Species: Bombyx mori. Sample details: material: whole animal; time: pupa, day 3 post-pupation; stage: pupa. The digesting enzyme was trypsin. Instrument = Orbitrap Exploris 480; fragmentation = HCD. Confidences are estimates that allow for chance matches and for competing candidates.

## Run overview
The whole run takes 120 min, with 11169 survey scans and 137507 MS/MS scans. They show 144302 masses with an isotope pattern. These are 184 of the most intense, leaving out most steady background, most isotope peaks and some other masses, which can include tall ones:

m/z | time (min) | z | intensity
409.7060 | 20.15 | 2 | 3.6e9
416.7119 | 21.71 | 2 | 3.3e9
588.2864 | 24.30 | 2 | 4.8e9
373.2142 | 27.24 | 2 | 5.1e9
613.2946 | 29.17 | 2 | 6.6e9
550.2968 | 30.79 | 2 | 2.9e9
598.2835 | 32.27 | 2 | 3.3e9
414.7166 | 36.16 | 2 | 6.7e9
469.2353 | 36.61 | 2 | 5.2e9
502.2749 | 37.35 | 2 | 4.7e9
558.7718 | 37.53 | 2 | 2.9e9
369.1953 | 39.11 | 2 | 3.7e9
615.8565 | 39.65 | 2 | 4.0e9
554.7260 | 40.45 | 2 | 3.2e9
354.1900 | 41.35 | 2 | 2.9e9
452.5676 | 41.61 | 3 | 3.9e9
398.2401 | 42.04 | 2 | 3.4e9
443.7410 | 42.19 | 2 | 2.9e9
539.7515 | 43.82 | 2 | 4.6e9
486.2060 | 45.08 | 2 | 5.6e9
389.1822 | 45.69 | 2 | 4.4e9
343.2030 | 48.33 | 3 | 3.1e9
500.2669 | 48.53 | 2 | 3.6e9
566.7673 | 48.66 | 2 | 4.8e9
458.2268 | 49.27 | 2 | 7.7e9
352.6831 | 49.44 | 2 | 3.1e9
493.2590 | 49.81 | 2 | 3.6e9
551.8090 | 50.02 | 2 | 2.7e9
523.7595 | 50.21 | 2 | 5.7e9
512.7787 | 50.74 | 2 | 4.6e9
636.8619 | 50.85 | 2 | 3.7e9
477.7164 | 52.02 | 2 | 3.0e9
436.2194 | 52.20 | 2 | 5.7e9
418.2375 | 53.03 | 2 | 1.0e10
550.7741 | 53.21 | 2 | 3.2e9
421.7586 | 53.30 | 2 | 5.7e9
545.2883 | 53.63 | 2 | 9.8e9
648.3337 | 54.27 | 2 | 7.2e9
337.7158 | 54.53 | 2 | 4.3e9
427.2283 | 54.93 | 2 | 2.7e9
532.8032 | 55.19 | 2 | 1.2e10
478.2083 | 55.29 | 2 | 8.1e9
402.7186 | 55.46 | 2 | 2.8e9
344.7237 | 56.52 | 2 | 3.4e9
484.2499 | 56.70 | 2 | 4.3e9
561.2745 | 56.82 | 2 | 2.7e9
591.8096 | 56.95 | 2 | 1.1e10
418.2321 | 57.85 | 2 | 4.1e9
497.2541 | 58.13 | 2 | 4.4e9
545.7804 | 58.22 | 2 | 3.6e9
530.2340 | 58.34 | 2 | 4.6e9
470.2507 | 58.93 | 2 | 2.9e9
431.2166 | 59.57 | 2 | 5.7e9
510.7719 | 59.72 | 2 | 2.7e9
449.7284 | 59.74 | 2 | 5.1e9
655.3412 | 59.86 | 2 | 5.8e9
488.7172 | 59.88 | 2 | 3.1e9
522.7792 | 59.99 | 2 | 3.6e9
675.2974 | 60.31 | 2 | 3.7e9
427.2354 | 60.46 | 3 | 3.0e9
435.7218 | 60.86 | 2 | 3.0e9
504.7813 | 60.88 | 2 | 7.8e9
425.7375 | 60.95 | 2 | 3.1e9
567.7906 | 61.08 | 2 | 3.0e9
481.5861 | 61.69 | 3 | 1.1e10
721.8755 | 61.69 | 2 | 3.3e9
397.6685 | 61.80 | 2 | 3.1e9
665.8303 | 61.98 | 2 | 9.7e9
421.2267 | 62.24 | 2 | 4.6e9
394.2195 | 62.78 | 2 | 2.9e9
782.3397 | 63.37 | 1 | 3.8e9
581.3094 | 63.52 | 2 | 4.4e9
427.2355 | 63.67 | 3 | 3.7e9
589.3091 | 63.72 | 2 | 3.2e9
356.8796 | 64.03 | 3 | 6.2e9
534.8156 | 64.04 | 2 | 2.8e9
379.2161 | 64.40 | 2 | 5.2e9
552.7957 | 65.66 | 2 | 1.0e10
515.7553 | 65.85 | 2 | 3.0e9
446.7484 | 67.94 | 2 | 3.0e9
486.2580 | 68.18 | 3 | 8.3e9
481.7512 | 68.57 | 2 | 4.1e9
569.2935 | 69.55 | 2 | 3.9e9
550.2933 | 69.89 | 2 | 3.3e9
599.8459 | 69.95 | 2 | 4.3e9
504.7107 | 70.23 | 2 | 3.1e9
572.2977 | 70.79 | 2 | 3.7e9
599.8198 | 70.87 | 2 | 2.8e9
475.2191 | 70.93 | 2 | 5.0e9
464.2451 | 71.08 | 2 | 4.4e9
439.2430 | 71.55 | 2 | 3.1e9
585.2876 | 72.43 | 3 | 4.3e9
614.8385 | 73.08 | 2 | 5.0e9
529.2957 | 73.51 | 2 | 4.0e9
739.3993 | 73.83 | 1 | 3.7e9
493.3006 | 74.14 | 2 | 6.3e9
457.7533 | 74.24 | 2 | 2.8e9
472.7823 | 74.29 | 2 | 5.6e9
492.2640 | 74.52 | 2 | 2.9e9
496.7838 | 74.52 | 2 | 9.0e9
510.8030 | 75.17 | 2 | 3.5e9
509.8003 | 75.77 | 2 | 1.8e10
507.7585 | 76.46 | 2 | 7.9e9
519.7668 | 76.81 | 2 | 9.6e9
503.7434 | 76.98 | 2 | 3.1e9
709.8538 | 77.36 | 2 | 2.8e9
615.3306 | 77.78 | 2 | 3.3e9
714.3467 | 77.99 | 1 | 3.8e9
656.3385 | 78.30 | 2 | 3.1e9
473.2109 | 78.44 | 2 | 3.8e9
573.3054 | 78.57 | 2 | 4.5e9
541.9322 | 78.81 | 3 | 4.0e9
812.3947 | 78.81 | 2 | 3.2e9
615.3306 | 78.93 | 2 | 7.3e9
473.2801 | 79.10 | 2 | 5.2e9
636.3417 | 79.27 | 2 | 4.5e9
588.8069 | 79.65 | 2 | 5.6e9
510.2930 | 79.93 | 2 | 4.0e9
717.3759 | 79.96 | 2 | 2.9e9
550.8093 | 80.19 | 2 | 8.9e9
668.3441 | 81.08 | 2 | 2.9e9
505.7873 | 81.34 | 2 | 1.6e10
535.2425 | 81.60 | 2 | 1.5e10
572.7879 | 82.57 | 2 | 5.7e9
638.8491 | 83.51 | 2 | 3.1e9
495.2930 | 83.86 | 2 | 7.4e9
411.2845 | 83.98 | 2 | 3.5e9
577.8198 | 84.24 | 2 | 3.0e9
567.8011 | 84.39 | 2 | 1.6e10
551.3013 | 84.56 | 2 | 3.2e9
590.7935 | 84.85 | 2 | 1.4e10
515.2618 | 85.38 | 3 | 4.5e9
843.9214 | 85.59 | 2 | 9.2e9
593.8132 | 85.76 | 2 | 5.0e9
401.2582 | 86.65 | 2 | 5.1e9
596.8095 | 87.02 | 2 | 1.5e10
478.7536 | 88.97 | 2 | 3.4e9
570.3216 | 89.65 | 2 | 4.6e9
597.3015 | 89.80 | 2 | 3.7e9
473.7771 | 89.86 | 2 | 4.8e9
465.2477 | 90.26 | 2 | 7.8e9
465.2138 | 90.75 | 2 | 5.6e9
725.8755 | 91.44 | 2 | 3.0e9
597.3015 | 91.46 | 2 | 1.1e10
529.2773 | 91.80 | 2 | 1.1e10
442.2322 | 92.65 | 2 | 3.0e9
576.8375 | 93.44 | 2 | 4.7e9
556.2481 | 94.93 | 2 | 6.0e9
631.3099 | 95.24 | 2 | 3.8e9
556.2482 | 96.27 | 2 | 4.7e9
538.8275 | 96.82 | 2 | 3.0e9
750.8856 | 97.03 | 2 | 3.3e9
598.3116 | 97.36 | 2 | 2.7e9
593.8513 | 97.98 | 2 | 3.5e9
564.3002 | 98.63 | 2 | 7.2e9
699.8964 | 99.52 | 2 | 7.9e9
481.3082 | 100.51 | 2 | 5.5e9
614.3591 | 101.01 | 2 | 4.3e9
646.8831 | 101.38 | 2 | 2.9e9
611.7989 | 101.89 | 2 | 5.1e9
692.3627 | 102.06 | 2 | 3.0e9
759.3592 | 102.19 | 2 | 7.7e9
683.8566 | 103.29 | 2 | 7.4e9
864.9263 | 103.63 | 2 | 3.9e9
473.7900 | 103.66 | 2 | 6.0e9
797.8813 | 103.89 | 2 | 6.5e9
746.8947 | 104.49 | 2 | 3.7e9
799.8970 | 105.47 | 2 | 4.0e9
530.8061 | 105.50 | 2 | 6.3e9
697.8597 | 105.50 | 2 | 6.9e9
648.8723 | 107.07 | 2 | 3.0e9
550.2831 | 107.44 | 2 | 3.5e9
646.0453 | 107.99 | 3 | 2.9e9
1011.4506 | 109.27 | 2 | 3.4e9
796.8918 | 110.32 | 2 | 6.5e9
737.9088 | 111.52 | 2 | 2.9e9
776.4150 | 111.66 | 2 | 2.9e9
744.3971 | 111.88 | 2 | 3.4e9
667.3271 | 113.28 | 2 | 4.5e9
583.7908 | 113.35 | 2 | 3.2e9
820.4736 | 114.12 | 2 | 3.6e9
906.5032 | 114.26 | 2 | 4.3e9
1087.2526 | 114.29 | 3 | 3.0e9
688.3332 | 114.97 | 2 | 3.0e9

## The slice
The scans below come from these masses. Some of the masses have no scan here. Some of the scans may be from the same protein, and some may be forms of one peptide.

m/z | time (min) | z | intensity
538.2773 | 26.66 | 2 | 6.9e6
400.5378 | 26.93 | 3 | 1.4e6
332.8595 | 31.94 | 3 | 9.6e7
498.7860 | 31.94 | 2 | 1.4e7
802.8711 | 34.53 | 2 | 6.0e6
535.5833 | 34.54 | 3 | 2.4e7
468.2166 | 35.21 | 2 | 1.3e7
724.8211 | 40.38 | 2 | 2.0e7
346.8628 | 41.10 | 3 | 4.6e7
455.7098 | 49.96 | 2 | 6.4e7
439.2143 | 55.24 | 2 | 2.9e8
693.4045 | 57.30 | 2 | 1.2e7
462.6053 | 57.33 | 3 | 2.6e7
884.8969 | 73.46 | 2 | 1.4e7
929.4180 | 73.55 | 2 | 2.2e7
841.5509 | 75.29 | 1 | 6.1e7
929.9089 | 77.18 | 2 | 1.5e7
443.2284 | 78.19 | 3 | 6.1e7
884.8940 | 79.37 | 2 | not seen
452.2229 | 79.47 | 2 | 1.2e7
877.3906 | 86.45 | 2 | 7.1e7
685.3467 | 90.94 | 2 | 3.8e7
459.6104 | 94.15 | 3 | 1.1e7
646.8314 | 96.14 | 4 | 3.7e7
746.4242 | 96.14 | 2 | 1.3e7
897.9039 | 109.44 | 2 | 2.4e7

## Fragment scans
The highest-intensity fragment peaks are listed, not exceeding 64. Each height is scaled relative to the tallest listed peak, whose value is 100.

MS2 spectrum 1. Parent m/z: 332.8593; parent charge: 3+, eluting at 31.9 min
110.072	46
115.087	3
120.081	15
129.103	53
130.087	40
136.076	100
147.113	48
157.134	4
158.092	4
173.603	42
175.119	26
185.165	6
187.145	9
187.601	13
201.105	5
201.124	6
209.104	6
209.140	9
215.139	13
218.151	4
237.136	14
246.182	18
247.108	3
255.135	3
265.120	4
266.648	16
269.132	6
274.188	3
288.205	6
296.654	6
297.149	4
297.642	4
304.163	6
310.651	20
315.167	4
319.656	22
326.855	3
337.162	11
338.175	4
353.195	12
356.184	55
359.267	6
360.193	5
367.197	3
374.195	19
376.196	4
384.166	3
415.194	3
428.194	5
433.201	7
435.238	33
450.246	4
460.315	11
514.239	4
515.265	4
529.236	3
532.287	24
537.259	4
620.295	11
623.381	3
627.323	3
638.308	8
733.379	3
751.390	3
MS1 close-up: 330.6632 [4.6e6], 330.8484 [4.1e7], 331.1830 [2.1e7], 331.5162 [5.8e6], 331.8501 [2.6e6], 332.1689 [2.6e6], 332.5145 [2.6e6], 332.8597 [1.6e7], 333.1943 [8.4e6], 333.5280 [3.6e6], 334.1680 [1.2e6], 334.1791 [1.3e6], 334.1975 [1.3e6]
Shortlist:
* HVHYTLVK 0.99
Source protein: Alpha-1,4 glucan phosphorylase (100144545, B2CMB5)
Ion assignments: 110.072 is Imm-H, 129.103 is y1-18, 130.087 is y1-17, 136.076 is Imm-Y, 147.113 is y1, 187.145 is int TL-28, 187.601 is b3^2+, 209.140 is a2, 215.139 is int TL, 237.136 is b2, 246.182 is y2, 247.108 is int YT-18, 265.120 is int YT, 269.132 is b4^2+, 310.651 is b5-18^2+, 319.656 is b5^2+, 326.855 is p-18^3+, 356.184 is b3-18, 359.267 is y3, 367.197 is b6-18^2+, 374.195 is b3, 376.196 is b6^2+, 460.315 is y4, 515.265 is int HYTL, 537.259 is b4, 620.295 is b5-18, 623.381 is y5, 638.308 is b5, 733.379 is b6-18, 751.390 is b6

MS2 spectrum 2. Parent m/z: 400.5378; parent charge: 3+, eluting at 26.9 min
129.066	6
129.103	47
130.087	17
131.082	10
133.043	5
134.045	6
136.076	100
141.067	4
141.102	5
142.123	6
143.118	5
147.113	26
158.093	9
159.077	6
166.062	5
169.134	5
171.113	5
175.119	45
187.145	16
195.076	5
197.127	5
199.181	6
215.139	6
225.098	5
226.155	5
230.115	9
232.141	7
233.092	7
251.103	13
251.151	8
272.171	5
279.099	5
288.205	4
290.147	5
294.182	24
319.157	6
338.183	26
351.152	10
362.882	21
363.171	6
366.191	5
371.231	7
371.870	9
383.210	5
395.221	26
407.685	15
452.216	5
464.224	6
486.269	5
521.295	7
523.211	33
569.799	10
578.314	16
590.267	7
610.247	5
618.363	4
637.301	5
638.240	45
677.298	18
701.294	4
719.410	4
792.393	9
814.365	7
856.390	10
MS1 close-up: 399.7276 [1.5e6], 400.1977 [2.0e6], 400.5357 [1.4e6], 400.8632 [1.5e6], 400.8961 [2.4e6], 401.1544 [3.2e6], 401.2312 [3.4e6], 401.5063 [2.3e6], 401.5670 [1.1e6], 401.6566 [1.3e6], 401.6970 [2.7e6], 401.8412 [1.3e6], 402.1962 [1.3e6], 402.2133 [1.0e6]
Shortlist:
* GTIIHSHDYR selected as M+1 0.99
Source protein: Flavin-containing monooxygenase (FMO2, D7PGZ5)
Ion assignments: 131.082 is a2, 136.076 is Imm-Y, 141.067 is b2-18, 158.093 is y1-17, 159.077 is b2, 175.119 is y1, 338.183 is y2, 407.685 is y6^2+, 464.224 is y7^2+, 590.267 is y4, 677.298 is y5, 814.365 is y6

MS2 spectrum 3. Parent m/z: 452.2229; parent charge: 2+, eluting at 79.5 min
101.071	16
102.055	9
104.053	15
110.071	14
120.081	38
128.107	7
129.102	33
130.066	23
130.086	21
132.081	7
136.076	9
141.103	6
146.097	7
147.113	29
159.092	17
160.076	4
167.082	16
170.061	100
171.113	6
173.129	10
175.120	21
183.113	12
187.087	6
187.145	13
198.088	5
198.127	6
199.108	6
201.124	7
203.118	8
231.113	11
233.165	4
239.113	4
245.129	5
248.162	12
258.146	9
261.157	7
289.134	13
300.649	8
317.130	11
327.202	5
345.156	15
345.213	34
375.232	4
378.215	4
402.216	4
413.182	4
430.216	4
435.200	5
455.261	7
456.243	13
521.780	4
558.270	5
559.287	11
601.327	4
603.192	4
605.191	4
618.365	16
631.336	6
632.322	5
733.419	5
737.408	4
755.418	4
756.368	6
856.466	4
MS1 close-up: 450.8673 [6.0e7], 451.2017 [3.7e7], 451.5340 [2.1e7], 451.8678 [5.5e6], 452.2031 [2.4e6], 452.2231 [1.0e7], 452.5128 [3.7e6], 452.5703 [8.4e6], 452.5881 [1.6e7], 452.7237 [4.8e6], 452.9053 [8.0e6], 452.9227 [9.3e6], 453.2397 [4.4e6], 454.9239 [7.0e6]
Shortlist:
* [+26.0157]-FGNPWEK 0.65
Source protein: Alpha-1,4 glucan phosphorylase (100144545, B2CMB5), if the peptide is right
Ion assignments: 102.055 is Imm-E, 120.081 is Imm-F, 129.102 is y1-18, 130.086 is y1-17, 146.097 is a1, 147.113 is y1, 159.092 is Imm-W, 203.118 is a2, 231.113 is b2, 258.146 is y2-18, 345.156 is b3, 413.182 is int PWE, 559.287 is y4

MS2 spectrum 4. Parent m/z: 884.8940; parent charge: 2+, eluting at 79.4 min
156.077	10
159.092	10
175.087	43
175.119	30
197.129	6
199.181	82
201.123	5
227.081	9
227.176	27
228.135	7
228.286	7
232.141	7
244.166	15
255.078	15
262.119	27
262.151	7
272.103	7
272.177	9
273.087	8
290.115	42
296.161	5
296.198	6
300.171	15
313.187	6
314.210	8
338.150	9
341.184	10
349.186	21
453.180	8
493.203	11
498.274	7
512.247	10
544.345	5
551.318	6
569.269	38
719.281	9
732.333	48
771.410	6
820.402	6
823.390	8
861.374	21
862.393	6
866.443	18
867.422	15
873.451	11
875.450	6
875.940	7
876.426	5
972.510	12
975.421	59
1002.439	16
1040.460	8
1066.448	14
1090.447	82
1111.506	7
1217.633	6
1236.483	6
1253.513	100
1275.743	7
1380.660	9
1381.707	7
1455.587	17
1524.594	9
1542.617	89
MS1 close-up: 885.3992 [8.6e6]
Shortlist:
* LISW[+15.9949]YDNEYGYSSR 0.90
Source protein: Glyceraldehyde-3-phosphate dehydrogenase (BmGAPDH, Q1EPM0)
Ion assignments: 159.092 is Imm-W, 175.119 is y1, 199.181 is a2, 201.123 is int IS, 227.176 is b2, 262.119 is int SW[+15.9949]-28, 262.151 is y2, 272.103 is int SW[+15.9949]-18, 290.115 is int SW[+15.9949], 296.198 is b3-18, 314.210 is b3, 349.186 is y3, 453.180 is int SW[+15.9949]Y, 498.274 is b4-18, 512.247 is y4, 569.269 is y5, 732.333 is y6, 861.374 is y7, 975.421 is y8, 1090.447 is y9, 1236.483 is y10-17, 1253.513 is y10, 1455.587 is y11, 1524.594 is y12-18, 1542.617 is y12

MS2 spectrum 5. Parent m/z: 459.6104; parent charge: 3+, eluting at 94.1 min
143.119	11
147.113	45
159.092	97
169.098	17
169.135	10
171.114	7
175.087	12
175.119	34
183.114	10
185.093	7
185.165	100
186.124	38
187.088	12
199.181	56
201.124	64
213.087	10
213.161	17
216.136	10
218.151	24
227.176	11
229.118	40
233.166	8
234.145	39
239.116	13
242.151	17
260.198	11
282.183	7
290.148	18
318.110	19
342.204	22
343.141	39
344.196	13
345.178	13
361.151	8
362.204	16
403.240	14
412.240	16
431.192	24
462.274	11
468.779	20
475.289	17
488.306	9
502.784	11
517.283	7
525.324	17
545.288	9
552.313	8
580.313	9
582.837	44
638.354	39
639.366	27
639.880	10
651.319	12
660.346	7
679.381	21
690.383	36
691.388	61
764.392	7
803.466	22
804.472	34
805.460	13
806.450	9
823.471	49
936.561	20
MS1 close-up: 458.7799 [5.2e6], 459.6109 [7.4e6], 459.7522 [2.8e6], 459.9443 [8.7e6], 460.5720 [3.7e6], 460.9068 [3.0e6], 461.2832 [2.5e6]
Shortlist:
* VIDLIK[+57.0215]YIQSK 0.90
Source protein: Glyceraldehyde-3-phosphate dehydrogenase (BmGAPDH, Q1EPM0)
Ion assignments: 147.113 is y1, 185.165 is a2, 213.161 is b2, 216.136 is y2-18, 234.145 is y2, 342.204 is int IDL, 344.196 is y3-18, 345.178 is y3-17, 362.204 is y3, 412.240 is y6^2+, 462.274 is int IK[+57.0215]Y, 468.779 is y7^2+, 475.289 is y4, 525.324 is y8^2+, 582.837 is y9^2+, 638.354 is y5, 805.460 is y6-18, 806.450 is y6-17, 823.471 is y6, 936.561 is y7

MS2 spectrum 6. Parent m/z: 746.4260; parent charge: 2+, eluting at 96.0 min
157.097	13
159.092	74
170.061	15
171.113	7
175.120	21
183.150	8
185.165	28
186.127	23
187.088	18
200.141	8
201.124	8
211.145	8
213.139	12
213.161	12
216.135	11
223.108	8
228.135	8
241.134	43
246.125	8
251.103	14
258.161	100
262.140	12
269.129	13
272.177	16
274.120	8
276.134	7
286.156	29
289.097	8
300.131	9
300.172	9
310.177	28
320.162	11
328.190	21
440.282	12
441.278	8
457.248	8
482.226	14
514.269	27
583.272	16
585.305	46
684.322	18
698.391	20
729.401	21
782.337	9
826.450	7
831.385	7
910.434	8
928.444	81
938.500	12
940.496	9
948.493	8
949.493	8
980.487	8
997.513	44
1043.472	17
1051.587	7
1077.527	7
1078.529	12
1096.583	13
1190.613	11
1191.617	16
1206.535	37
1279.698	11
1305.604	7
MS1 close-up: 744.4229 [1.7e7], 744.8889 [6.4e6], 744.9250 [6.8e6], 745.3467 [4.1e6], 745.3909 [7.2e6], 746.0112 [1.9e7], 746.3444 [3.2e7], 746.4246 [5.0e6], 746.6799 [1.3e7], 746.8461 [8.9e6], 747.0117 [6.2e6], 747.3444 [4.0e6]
Shortlist:
* VIDLIK[+57.0215]YIQSKD 0.35
Source protein: Glyceraldehyde-3-phosphate dehydrogenase (BmGAPDH, Q1EPM0), if the peptide is right
Ion assignments: 185.165 is a2, 213.161 is b2, 262.140 is y2, 310.177 is b3-18, 328.190 is b3, 441.278 is b4, 938.500 is y7, 1051.587 is y8, 1279.698 is y10

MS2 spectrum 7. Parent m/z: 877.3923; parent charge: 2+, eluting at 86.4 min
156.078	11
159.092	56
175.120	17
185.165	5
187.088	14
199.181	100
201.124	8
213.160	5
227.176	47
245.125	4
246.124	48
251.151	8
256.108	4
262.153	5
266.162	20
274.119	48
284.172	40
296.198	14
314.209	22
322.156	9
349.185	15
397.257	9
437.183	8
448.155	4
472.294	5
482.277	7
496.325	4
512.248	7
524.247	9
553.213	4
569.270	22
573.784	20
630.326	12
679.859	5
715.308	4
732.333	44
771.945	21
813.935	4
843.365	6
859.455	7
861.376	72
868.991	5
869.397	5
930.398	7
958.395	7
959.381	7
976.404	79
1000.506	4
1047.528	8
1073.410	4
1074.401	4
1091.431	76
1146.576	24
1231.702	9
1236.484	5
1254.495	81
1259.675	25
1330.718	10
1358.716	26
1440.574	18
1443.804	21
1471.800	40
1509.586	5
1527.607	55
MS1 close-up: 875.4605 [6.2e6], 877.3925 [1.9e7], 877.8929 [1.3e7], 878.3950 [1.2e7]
Relative to scan 4, this peptide measures about 15.00 Da lighter. Recurring here: that scan's b3, y1, y2, y3, y4, y5, y6 and y7. Shifted by that mass: scan 4's y11 to 1440.574, y12 to 1527.607.
Shortlist:
* LISWYDN[+0.9840]EYGYSSR 0.99
Source protein: Glyceraldehyde-3-phosphate dehydrogenase (BmGAPDH, Q1EPM0)
Ion assignments: 159.092 is Imm-W, 175.120 is y1, 199.181 is a2, 201.124 is int IS, 227.176 is b2, 245.125 is y2-17, 246.124 is int SW-28, 256.108 is int SW-18, 262.153 is y2, 274.119 is int SW, 296.198 is b3-18, 314.209 is b3, 349.185 is y3, 437.183 is int SWY, 482.277 is b4-18, 512.248 is y4, 569.270 is y5, 715.308 is y6-17, 732.333 is y6, 843.365 is y7-18, 861.376 is y7, 958.395 is y8-18, 959.381 is y8-17, 976.404 is y8, 1074.401 is y9-17, 1091.431 is y9, 1236.484 is y10-18, 1254.495 is y10, 1440.574 is y11, 1509.586 is y12-18, 1527.607 is y12

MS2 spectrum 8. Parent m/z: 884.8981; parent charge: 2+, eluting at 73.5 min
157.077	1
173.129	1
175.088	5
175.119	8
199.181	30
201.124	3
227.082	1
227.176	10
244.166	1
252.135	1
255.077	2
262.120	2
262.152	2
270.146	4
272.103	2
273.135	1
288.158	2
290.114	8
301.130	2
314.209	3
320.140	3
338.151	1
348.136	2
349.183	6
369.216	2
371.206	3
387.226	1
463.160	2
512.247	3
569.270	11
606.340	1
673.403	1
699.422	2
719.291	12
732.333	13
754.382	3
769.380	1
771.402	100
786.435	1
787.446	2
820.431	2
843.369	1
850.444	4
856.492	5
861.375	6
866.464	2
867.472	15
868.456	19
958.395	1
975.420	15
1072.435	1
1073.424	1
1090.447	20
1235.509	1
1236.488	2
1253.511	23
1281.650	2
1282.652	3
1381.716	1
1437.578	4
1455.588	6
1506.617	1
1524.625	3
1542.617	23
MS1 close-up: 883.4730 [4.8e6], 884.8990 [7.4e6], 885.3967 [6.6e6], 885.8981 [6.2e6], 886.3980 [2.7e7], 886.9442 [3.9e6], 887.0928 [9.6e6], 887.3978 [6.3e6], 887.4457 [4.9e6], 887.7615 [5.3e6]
Same precursor as scan 4, but 6 min earlier. Shared peaks include that scan's y5, y6, y7, y8, y9, y10, y11 and y12.
Shortlist:
* LISW[+15.9949]YDNEYGYSSR 0.90
Source protein: Glyceraldehyde-3-phosphate dehydrogenase (BmGAPDH, Q1EPM0)
Ion assignments: 173.129 is int IS-28, 175.119 is y1, 199.181 is a2, 201.124 is int IS, 227.176 is b2, 262.120 is int SW[+15.9949]-28, 262.152 is y2, 272.103 is int SW[+15.9949]-18, 290.114 is int SW[+15.9949], 314.209 is b3, 349.183 is y3, 512.247 is y4, 569.270 is y5, 719.291 is y11-18^2+, 732.333 is y6, 843.369 is y7-18, 861.375 is y7, 958.395 is y8-17, 975.420 is y8, 1072.435 is y9-18, 1073.424 is y9-17, 1090.447 is y9, 1235.509 is y10-18, 1236.488 is y10-17, 1253.511 is y10, 1437.578 is y11-18, 1455.588 is y11, 1542.617 is y12

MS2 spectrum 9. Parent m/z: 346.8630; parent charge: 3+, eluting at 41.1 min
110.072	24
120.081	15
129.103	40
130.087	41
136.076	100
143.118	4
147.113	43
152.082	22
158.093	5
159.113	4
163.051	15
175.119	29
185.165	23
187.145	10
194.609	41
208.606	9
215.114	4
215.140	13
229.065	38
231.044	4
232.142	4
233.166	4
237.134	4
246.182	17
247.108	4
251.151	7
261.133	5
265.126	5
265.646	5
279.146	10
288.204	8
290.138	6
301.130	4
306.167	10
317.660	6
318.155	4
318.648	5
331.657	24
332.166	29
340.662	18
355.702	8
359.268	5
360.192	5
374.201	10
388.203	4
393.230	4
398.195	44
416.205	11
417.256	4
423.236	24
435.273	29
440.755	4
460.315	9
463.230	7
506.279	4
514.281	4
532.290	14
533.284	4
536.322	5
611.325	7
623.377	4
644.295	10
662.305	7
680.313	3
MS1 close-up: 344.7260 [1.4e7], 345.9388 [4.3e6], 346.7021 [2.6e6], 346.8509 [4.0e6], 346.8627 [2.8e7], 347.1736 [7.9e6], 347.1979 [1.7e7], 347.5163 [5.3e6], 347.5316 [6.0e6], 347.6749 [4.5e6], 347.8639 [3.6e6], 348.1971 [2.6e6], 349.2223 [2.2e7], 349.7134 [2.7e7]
Shortlist:
* [+42.0106]-HVHYTLVK 0.35
Source protein: Alpha-1,4 glucan phosphorylase (100144545, B2CMB5), if the peptide is right
Ion assignments: 110.072 is Imm-H, 129.103 is y1-18, 130.087 is y1-17, 136.076 is Imm-Y, 147.113 is y1, 152.082 is a1, 187.145 is int TL-28, 208.606 is b3^2+, 215.140 is int TL, 237.134 is int VH, 246.182 is y2, 251.151 is a2, 261.133 is b2-18, 279.146 is b2, 290.138 is b4^2+, 301.130 is int HY, 331.657 is b5-18^2+, 340.662 is b5^2+, 359.268 is y3, 398.195 is b3-18, 416.205 is b3, 460.315 is y4, 623.377 is y5, 662.305 is b5-18, 680.313 is b5

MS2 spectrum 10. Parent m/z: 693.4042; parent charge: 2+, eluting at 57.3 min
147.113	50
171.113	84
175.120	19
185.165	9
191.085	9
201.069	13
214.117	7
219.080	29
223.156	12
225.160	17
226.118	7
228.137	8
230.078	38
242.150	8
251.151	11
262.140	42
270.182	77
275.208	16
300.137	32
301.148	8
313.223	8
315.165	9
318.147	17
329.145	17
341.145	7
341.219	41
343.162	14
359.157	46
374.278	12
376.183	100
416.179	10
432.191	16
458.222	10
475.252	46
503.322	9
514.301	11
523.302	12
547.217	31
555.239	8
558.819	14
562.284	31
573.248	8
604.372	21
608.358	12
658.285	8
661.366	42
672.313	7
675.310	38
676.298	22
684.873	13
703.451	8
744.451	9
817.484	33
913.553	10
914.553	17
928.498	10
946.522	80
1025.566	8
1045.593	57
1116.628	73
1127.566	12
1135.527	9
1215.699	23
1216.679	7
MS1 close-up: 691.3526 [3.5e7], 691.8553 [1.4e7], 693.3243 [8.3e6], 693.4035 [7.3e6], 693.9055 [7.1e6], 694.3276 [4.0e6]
Shortlist:
* GIVAVENVTEVKK 0.99
Source protein: Alpha-1,4 glucan phosphorylase (100144545, B2CMB5)
Ion assignments: 147.113 is y1, 171.113 is b2, 214.117 is int NV, 270.182 is b3, 275.208 is y2, 313.223 is a4, 341.219 is b4, 343.162 is int VEN, 374.278 is y3, 503.322 is y4, 514.301 is y9-18^2+, 523.302 is y9^2+, 558.819 is y10^2+, 604.372 is y5, 608.358 is y11^2+, 817.484 is y7, 946.522 is y8, 1045.593 is y9, 1116.628 is y10, 1215.699 is y11

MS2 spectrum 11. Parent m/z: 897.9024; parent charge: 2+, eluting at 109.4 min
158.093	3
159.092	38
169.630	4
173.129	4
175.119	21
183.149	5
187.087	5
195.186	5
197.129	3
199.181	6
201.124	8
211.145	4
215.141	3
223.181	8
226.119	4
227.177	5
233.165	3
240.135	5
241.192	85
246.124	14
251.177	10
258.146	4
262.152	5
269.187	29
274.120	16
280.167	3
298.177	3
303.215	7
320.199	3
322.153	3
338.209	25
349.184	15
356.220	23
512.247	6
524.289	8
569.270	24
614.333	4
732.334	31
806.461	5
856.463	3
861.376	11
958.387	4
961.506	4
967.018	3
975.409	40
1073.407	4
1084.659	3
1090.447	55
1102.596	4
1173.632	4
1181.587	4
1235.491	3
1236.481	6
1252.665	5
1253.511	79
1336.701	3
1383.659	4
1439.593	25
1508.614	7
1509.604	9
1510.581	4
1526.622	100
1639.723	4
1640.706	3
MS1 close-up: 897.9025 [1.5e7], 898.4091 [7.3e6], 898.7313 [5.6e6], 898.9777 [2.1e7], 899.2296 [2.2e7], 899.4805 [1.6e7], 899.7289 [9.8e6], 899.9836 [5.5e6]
Against scan 8, the neutral mass is about 26.01 Da heavier. Recurring here: that scan's y2, y3, y4, y5, y6, y7, y9 and y10.
Shortlist:
* [+42.0106]-LISWYDNEYGYSSR 0.65
Source protein: Glyceraldehyde-3-phosphate dehydrogenase (BmGAPDH, Q1EPM0), if the peptide is right
Ion assignments: 158.093 is y1-17, 159.092 is Imm-W, 173.129 is int IS-28, 175.119 is y1, 201.124 is int IS, 241.192 is a2, 246.124 is int SW-28, 251.177 is b2-18, 262.152 is y2, 269.187 is b2, 274.120 is int SW, 338.209 is b3-18, 349.184 is y3, 356.220 is b3, 512.247 is y4, 524.289 is b4-18, 569.270 is y5, 732.334 is y6, 861.376 is y7, 958.387 is y8-17, 1090.447 is y9, 1235.491 is y10-18, 1236.481 is y10-17, 1253.511 is y10, 1439.593 is y11, 1508.614 is y12-18, 1509.604 is y12-17, 1526.622 is y12

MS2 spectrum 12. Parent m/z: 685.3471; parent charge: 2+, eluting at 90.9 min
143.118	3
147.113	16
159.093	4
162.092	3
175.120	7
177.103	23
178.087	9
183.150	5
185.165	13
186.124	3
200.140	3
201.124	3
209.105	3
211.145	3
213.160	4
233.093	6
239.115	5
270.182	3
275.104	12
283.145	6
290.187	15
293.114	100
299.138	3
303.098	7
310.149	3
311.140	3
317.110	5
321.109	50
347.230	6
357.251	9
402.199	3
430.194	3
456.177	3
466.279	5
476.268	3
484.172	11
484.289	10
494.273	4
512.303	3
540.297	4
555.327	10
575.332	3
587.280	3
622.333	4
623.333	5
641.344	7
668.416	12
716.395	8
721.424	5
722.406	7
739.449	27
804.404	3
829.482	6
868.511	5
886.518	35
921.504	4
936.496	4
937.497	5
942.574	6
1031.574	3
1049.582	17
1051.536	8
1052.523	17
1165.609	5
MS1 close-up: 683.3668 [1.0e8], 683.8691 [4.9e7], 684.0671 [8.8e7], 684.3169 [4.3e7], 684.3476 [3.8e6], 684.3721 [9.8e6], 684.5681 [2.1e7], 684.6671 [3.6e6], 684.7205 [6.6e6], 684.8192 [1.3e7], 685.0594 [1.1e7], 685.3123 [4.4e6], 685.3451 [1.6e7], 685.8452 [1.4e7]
Shortlist:
* [+42.0106]-DYYFALAHTVK 0.80
Source protein: Alpha-1,4 glucan phosphorylase (100144545, B2CMB5), if the peptide is right
Ion assignments: 147.113 is y1, 201.124 is int TV, 209.105 is int AH, 239.115 is int HT, 283.145 is int YF-28, 293.114 is a2, 303.098 is b2-18, 311.140 is int YF, 321.109 is b2, 347.230 is y3, 456.177 is a3, 466.279 is y4-18, 484.172 is b3, 484.289 is y4, 555.327 is y5, 668.416 is y6, 739.449 is y7, 868.511 is y8-18, 886.518 is y8, 1031.574 is y9-18, 1049.582 is y9

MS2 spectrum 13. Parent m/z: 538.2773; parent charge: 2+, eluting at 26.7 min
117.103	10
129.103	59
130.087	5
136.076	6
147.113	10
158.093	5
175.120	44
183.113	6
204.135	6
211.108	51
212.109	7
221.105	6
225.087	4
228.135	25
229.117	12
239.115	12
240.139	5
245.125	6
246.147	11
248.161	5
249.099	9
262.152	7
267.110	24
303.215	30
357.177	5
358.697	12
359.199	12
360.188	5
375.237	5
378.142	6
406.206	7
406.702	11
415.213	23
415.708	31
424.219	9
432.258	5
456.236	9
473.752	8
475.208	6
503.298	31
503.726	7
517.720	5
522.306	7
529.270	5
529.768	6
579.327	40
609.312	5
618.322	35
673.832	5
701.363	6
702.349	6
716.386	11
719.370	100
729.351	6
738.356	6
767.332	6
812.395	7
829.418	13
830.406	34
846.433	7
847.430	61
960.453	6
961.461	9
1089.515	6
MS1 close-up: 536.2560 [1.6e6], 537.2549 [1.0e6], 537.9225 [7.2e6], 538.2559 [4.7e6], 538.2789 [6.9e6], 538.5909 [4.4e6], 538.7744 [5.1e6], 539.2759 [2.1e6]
Shortlist:
* [+42.0106]-SVQTDAEKR 0.90
Source protein: Alpha-1,4 glucan phosphorylase (100144545, B2CMB5)
Ion assignments: 158.093 is y1-17, 175.120 is y1, 211.108 is b2-18, 212.109 is b2-18 isotope, 228.135 is int VQ, 229.117 is b2, 303.215 is y2, 357.177 is b3, 360.188 is y6^2+, 415.213 is y7-18^2+, 415.708 is y7-17^2+, 424.219 is y7^2+, 432.258 is y3, 473.752 is y8^2+, 503.298 is y4, 529.270 is p-18^2+, 529.768 is p-18^2+ isotope, 618.322 is y5, 701.363 is y6-18, 702.349 is y6-17, 719.370 is y6, 829.418 is y7-18, 830.406 is y7-17, 847.430 is y7

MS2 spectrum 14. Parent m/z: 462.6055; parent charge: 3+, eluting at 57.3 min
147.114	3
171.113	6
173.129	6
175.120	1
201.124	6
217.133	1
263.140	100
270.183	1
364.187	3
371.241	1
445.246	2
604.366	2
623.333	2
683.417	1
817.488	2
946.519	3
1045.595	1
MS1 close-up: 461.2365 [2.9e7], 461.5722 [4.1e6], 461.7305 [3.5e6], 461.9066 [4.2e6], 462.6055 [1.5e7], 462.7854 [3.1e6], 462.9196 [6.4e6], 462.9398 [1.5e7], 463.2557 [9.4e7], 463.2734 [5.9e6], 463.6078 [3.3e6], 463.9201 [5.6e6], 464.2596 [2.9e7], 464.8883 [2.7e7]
Same neutral mass as scan 10, in a different charge state and at about the same time. Recurring here: scan 10's b2, b3, y1, y5, y7, y8 and y9.
Shortlist:
* GIVAVENVTEVKK 0.90
Source protein: Alpha-1,4 glucan phosphorylase (100144545, B2CMB5)
Ion assignments: 147.114 is y1, 171.113 is b2, 270.183 is b3, 604.366 is y5, 817.488 is y7, 946.519 is y8, 1045.595 is y9

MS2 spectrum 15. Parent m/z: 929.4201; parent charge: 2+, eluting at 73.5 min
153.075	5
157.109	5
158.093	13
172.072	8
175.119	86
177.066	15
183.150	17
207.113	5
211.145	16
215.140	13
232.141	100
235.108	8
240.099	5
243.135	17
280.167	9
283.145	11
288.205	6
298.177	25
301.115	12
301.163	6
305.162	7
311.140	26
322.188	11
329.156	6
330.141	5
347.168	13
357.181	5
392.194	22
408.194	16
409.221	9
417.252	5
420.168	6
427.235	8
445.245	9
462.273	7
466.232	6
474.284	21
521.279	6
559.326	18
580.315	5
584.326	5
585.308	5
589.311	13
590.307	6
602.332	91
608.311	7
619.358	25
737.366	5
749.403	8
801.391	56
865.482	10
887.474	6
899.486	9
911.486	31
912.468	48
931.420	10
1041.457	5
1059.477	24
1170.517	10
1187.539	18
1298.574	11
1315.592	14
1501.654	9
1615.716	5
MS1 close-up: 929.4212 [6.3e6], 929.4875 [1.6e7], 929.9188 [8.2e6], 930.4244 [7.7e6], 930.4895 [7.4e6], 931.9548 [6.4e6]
Shortlist:
* IENGEQQEEPDDWLR 0.99
Source protein: Alpha-1,4 glucan phosphorylase (100144545, B2CMB5)
Ion assignments: 157.109 is y1-18, 158.093 is y1-17, 175.119 is y1, 215.140 is a2, 243.135 is b2, 288.205 is y2, 301.115 is int ENG, 357.181 is b3, 474.284 is y3, 589.311 is y4, 801.391 is y6, 1041.457 is y8-18, 1059.477 is y8, 1170.517 is y9-17, 1187.539 is y9, 1298.574 is y10-17, 1315.592 is y10, 1501.654 is y12, 1615.716 is y13

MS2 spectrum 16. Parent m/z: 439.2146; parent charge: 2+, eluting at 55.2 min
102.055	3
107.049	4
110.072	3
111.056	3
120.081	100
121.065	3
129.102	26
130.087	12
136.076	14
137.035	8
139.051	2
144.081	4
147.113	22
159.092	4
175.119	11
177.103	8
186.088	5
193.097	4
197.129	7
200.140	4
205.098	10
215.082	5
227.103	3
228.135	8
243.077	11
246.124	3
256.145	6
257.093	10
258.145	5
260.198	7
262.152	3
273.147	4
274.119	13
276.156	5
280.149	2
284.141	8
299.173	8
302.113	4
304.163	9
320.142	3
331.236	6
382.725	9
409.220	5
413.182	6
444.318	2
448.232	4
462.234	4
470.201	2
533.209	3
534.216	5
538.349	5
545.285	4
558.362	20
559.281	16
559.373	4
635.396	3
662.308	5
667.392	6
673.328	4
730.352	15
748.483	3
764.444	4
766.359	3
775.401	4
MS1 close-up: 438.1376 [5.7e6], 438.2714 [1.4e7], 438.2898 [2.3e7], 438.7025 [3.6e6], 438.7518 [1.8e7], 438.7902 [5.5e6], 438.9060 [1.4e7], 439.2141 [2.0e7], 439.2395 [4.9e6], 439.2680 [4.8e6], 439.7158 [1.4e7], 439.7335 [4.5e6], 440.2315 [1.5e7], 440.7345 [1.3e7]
Shortlist:
* FGNPWEK 0.99
Source protein: Alpha-1,4 glucan phosphorylase (100144545, B2CMB5)
Ion assignments: 102.055 is Imm-E, 120.081 is Imm-F, 129.102 is y1-18, 130.087 is y1-17, 147.113 is y1, 159.092 is Imm-W, 177.103 is a2, 205.098 is b2, 256.145 is int PW-28, 258.145 is y2-18, 276.156 is y2, 280.149 is y4^2+, 284.141 is int PW, 302.113 is b3-17, 413.182 is int PWE, 462.234 is y3, 559.281 is y4, 673.328 is y5, 730.352 is y6

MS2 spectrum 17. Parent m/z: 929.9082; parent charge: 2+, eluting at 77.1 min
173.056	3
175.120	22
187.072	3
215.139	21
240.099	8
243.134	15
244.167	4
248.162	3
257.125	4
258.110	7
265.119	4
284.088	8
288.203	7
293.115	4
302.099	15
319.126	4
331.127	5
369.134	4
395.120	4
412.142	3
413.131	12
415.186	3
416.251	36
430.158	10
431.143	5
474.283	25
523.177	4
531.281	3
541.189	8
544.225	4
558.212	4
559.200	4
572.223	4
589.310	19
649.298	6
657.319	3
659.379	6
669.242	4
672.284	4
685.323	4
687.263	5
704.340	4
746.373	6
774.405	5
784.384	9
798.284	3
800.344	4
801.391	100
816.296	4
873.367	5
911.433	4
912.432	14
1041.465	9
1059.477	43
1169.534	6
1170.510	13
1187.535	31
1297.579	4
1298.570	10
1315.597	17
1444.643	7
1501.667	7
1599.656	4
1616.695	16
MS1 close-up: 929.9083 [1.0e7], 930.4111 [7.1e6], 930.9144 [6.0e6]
Compared with scan 15, the neutral mass is about 0.98 Da heavier. The peaks in common include that scan's y2, y3, y4, y6, y8, y9, y10 and y12. Moved by the same mass: scan 15's y13 to 1616.695.
Shortlist:
* IEN[+0.9840]GEQQEEPDDWLR 0.99
Source protein: Alpha-1,4 glucan phosphorylase (100144545, B2CMB5)
Ion assignments: 173.056 is int N[+0.9840]G, 175.120 is y1, 187.072 is int GE, 215.139 is a2, 240.099 is int EQ-18, 243.134 is b2, 257.125 is int QQ, 258.110 is int EQ, 284.088 is int EN[+0.9840]G-18, 288.203 is y2, 302.099 is int EN[+0.9840]G, 415.186 is b4, 430.158 is int N[+0.9840]GEQ, 431.143 is int EN[+0.9840]GE, 474.283 is y3, 544.225 is b5, 589.310 is y4, 649.298 is y10-18^2+, 672.284 is b6, 704.340 is y5, 800.344 is b7, 801.391 is y6, 873.367 is y14^2+, 912.432 is y7-18, 1041.465 is y8-18, 1059.477 is y8, 1169.534 is y9-18, 1170.510 is y9-17, 1187.535 is y9, 1297.579 is y10-18, 1298.570 is y10-17, 1315.597 is y10, 1444.643 is y11, 1501.667 is y12, 1599.656 is y13-17, 1616.695 is y13

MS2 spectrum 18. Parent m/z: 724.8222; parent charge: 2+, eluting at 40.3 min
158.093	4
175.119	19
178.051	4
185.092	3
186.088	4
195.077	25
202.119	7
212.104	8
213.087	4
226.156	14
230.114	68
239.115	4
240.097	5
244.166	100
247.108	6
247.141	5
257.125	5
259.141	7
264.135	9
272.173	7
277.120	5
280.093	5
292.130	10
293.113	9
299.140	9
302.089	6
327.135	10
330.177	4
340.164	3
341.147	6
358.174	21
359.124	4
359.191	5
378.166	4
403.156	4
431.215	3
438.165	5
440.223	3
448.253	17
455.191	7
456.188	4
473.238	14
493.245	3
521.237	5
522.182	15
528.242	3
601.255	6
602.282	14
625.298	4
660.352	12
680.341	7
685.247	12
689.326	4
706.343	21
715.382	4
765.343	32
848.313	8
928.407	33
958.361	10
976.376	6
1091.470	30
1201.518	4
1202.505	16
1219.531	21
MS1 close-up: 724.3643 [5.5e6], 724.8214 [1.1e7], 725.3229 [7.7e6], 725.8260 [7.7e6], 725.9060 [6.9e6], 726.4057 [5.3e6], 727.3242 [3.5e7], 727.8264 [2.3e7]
Shortlist:
* TQQYYYENDPK 0.99
Source protein: Alpha-1,4 glucan phosphorylase (100144545, B2CMB5)
Ion assignments: 202.119 is a2, 212.104 is b2-18, 213.087 is b2-17, 226.156 is y2-18, 230.114 is b2, 244.166 is y2, 257.125 is int QQ, 264.135 is int QY-28, 292.130 is int QY, 293.113 is int YE, 299.140 is int YY-28, 327.135 is int YY, 330.177 is a3, 340.164 is b3-18, 341.147 is b3-17, 358.174 is b3, 359.124 is int END, 359.191 is y3, 455.191 is int QYY, 473.238 is y4, 493.245 is a4, 521.237 is b4, 522.182 is int YEND, 602.282 is y5, 765.343 is y6, 928.407 is y7, 1091.470 is y8, 1201.518 is y9-18, 1202.505 is y9-17, 1219.531 is y9

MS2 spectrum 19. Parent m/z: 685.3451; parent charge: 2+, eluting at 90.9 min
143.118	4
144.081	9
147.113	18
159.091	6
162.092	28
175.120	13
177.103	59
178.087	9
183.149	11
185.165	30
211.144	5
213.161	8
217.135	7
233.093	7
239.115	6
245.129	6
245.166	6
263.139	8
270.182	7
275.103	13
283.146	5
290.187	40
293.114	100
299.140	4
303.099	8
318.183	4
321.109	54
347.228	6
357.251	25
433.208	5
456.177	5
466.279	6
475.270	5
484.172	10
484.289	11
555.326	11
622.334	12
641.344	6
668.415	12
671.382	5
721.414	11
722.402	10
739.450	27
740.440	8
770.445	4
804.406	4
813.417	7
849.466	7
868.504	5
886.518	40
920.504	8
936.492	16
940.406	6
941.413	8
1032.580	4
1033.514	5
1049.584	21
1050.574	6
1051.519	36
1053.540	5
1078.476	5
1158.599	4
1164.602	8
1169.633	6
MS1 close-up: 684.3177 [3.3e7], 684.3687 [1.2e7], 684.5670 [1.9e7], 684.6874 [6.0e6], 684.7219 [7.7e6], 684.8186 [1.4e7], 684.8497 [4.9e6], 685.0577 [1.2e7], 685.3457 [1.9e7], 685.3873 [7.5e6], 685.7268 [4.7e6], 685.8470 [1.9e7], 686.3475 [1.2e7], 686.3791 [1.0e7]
Shortlist:
* [+42.0106]-DYYFALAHTVK 0.70
Source protein: Alpha-1,4 glucan phosphorylase (100144545, B2CMB5), if the peptide is right
Ion assignments: 147.113 is y1, 293.114 is a2, 303.099 is b2-18, 321.109 is b2, 347.228 is y3, 456.177 is a3, 466.279 is y4-18, 484.172 is b3, 484.289 is y4, 555.326 is y5, 668.415 is y6, 739.450 is y7, 868.504 is y8-18, 886.518 is y8, 1049.584 is y9

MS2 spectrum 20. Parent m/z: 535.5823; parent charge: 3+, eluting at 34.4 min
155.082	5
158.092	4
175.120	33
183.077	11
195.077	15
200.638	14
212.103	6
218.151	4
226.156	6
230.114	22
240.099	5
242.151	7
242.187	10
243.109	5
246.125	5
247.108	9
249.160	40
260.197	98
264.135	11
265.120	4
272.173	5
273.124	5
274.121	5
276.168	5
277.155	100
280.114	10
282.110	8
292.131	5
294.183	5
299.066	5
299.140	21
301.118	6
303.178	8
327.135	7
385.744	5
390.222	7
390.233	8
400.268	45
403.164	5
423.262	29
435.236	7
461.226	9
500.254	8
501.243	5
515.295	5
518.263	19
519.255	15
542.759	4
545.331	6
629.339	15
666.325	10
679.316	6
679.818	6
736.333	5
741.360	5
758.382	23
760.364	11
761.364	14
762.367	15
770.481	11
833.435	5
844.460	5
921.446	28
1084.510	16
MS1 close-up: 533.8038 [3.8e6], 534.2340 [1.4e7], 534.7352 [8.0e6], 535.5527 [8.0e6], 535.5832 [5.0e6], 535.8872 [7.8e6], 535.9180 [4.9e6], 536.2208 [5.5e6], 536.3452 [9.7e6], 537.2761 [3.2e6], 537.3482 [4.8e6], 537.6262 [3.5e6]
Compared with scan 18, this peptide measures about 156.10 Da heavier. Recurring here: that scan's b2. Moved by the same mass: scan 18's y2 to 400.268 (y3 here), y3 to 515.295 (y4 here), y4 to 629.339 (y5 here), y5 to 758.382 (y6 here), y6 to 921.446 (y7 here).
Shortlist:
* TQQYYYENDPKR 0.99
Source protein: Alpha-1,4 glucan phosphorylase (100144545, B2CMB5)
Ion assignments: 158.092 is y1-17, 175.120 is y1, 200.638 is y3^2+, 212.103 is b2-18, 230.114 is b2, 400.268 is y3, 461.226 is y7^2+, 515.295 is y4, 542.759 is y8^2+, 629.339 is y5, 679.316 is y10-18^2+, 679.818 is y10-18^2+ isotope, 741.360 is y6-17, 758.382 is y6, 921.446 is y7, 1084.510 is y8

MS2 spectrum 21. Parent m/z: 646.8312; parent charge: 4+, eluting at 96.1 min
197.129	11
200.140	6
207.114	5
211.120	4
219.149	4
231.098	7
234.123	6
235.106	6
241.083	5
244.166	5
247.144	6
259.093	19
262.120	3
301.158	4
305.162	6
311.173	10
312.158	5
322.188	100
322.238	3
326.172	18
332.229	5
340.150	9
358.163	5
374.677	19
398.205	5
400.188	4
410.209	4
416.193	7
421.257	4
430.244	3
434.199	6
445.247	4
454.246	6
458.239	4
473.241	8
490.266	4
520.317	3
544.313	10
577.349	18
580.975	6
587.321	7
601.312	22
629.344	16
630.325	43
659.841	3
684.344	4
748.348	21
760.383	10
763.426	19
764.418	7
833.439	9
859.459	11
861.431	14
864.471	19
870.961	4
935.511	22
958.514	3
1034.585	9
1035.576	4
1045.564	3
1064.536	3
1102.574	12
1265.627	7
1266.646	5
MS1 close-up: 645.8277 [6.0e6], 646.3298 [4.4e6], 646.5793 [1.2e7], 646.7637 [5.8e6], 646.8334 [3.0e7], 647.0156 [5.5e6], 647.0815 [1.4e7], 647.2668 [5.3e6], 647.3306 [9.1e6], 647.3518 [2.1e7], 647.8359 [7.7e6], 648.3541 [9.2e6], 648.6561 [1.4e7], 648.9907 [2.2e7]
Shortlist:
* ARPEFM[+15.9949]LPVNFYGSVVDTPDGKK selected as M+1 0.99
Source protein: Alpha-1,4 glucan phosphorylase (100144545, B2CMB5)
Ion assignments: 211.120 is b2-17, 301.158 is b5^2+, 311.173 is int PVN, 332.229 is y3, 374.677 is b6^2+, 398.205 is int PDGK, 454.246 is b4, 458.239 is int PVNF, 544.313 is y5, 601.312 is b5, 659.841 is b11^2+, 748.348 is b6, 760.383 is y7, 833.439 is a7, 859.459 is y8, 861.431 is b7, 958.514 is y9, 1045.564 is y10, 1102.574 is y11, 1265.627 is y12

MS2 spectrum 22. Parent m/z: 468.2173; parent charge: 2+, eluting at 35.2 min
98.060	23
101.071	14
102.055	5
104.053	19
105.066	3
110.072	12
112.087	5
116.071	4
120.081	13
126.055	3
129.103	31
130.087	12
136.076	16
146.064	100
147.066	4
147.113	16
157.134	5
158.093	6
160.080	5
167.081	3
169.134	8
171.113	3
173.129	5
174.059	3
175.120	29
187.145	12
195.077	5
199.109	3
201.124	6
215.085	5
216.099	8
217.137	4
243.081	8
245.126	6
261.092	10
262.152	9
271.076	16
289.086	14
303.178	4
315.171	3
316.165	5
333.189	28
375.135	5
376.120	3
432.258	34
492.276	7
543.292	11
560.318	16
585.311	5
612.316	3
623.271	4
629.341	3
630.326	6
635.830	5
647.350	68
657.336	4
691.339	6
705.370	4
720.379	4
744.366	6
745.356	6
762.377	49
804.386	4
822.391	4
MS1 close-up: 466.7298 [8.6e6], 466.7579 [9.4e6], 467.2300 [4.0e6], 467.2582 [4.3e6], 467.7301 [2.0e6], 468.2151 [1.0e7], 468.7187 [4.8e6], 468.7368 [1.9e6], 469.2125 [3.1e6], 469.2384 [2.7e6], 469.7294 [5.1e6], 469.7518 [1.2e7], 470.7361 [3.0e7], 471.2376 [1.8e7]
Shortlist:
* [+42.0106]-MSDAGVASR 0.99
Source protein: Kinase (A0A8R2M012)
Ion assignments: 104.053 is Imm-M, 112.087 is Imm-R-17, 146.064 is a1, 147.066 is a1 isotope, 158.093 is y1-17, 171.113 is int VA, 174.059 is b1, 175.120 is y1, 243.081 is b2-18, 245.126 is y2-17, 261.092 is b2, 262.152 is y2, 316.165 is y3-17, 333.189 is y3, 376.120 is b3, 432.258 is y4, 543.292 is y6-17, 560.318 is y6, 657.336 is y7-18, 744.366 is y8-18, 745.356 is y8-17, 762.377 is y8

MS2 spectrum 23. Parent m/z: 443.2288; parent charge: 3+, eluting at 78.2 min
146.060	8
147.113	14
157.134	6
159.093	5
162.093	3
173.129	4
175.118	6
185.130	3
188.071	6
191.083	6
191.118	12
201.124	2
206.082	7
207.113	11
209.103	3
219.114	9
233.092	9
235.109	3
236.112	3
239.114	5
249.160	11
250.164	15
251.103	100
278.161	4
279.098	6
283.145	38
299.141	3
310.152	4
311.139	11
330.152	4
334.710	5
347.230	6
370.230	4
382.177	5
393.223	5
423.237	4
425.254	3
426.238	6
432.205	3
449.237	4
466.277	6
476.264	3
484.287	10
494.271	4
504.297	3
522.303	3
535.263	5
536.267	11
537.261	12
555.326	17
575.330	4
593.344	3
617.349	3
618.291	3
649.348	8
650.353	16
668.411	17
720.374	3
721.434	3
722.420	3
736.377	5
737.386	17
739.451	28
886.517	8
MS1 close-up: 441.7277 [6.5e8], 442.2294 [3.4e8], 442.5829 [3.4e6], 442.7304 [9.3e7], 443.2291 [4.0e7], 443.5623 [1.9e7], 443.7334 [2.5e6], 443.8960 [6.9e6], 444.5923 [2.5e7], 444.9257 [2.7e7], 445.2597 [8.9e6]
Shortlist:
* DYYFALAHTVK 0.99
Source protein: Alpha-1,4 glucan phosphorylase (100144545, B2CMB5)
Ion assignments: 147.113 is y1, 157.134 is int AL-28, 173.129 is int TV-28, 185.130 is int AL, 191.118 is int FA-28, 201.124 is int TV, 209.103 is int AH, 219.114 is int FA, 239.114 is int HT, 251.103 is a2, 279.098 is b2, 283.145 is int YF-28, 310.152 is int AHT, 311.139 is int YF, 334.710 is y6^2+, 347.230 is y3, 370.230 is y7^2+, 382.177 is int YFA, 393.223 is int ALAH, 423.237 is int LAHT, 466.277 is y4-18, 484.287 is y4, 555.326 is y5, 668.411 is y6, 721.434 is y7-18, 722.420 is y7-17, 739.451 is y7, 886.517 is y8

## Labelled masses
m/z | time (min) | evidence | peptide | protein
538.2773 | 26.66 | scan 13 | [+42.0106]-SVQTDAEKR | Alpha-1,4 glucan phosphorylase (B2CMB5)
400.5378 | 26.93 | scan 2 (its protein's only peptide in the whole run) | GTIIHSHDYR selected as M+1 | FMO2 (rests on one peptide)
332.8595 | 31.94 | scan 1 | HVHYTLVK | Alpha-1,4 glucan phosphorylase (B2CMB5)
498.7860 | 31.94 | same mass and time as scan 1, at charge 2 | HVHYTLVK | Alpha-1,4 glucan phosphorylase (B2CMB5)
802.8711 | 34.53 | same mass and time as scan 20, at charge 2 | TQQYYYENDPKR | Alpha-1,4 glucan phosphorylase (B2CMB5)
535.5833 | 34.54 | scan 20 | TQQYYYENDPKR | Alpha-1,4 glucan phosphorylase (B2CMB5)
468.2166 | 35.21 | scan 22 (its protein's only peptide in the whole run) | [+42.0106]-MSDAGVASR | Kinase (A0A8R2M012) (rests on one peptide)
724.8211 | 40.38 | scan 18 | TQQYYYENDPK | Alpha-1,4 glucan phosphorylase (B2CMB5)
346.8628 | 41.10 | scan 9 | [+42.0106]-HVHYTLVK (only a guess) | Alpha-1,4 glucan phosphorylase (B2CMB5), if the peptide is right
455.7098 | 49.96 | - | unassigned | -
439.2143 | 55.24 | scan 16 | FGNPWEK | Alpha-1,4 glucan phosphorylase (B2CMB5)
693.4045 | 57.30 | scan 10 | GIVAVENVTEVKK | Alpha-1,4 glucan phosphorylase (B2CMB5)
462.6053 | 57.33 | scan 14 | GIVAVENVTEVKK | Alpha-1,4 glucan phosphorylase (B2CMB5)
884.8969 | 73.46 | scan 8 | LISW[+15.9949]YDNEYGYSSR | BmGAPDH
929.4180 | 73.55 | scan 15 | IENGEQQEEPDDWLR | Alpha-1,4 glucan phosphorylase (B2CMB5)
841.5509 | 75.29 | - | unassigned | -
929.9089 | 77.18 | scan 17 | IEN[+0.9840]GEQQEEPDDWLR | Alpha-1,4 glucan phosphorylase (B2CMB5)
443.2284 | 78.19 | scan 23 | DYYFALAHTVK | Alpha-1,4 glucan phosphorylase (B2CMB5)
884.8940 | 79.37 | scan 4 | LISW[+15.9949]YDNEYGYSSR | BmGAPDH
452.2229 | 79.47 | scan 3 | [+26.0157]-FGNPWEK (uncertain) | Alpha-1,4 glucan phosphorylase (B2CMB5), if the peptide is right
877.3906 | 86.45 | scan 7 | LISWYDN[+0.9840]EYGYSSR | BmGAPDH
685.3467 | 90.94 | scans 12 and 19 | [+42.0106]-DYYFALAHTVK (uncertain) | Alpha-1,4 glucan phosphorylase (B2CMB5), if the peptide is right
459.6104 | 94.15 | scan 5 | VIDLIK[+57.0215]YIQSK | BmGAPDH
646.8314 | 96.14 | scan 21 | ARPEFM[+15.9949]LPVNFYGSVVDTPDGKK selected as M+1 | Alpha-1,4 glucan phosphorylase (B2CMB5)
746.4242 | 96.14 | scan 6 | VIDLIK[+57.0215]YIQSKD (only a guess) | BmGAPDH, if the peptide is right
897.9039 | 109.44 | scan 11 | [+42.0106]-LISWYDNEYGYSSR (uncertain) | BmGAPDH, if the peptide is right

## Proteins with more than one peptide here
- Scans 1, 10, 13, 14, 15, 16, 17, 18, 20, 21 and 23: 9 peptides of Alpha-1,4 glucan phosphorylase (100144545, B2CMB5). These scans cover residues 2-10, 17-29, 34-41, 50-60, 70-81 and 170-214 of its 841 residues. Scans 3, 9, 12 and 19 may belong here too.
- Scans 4, 5, 7 and 8: 2 peptides of Glyceraldehyde-3-phosphate dehydrogenase (BmGAPDH, Q1EPM0). These scans cover residues 307-331 of its 332 residues. Scans 6 and 11 may belong here too.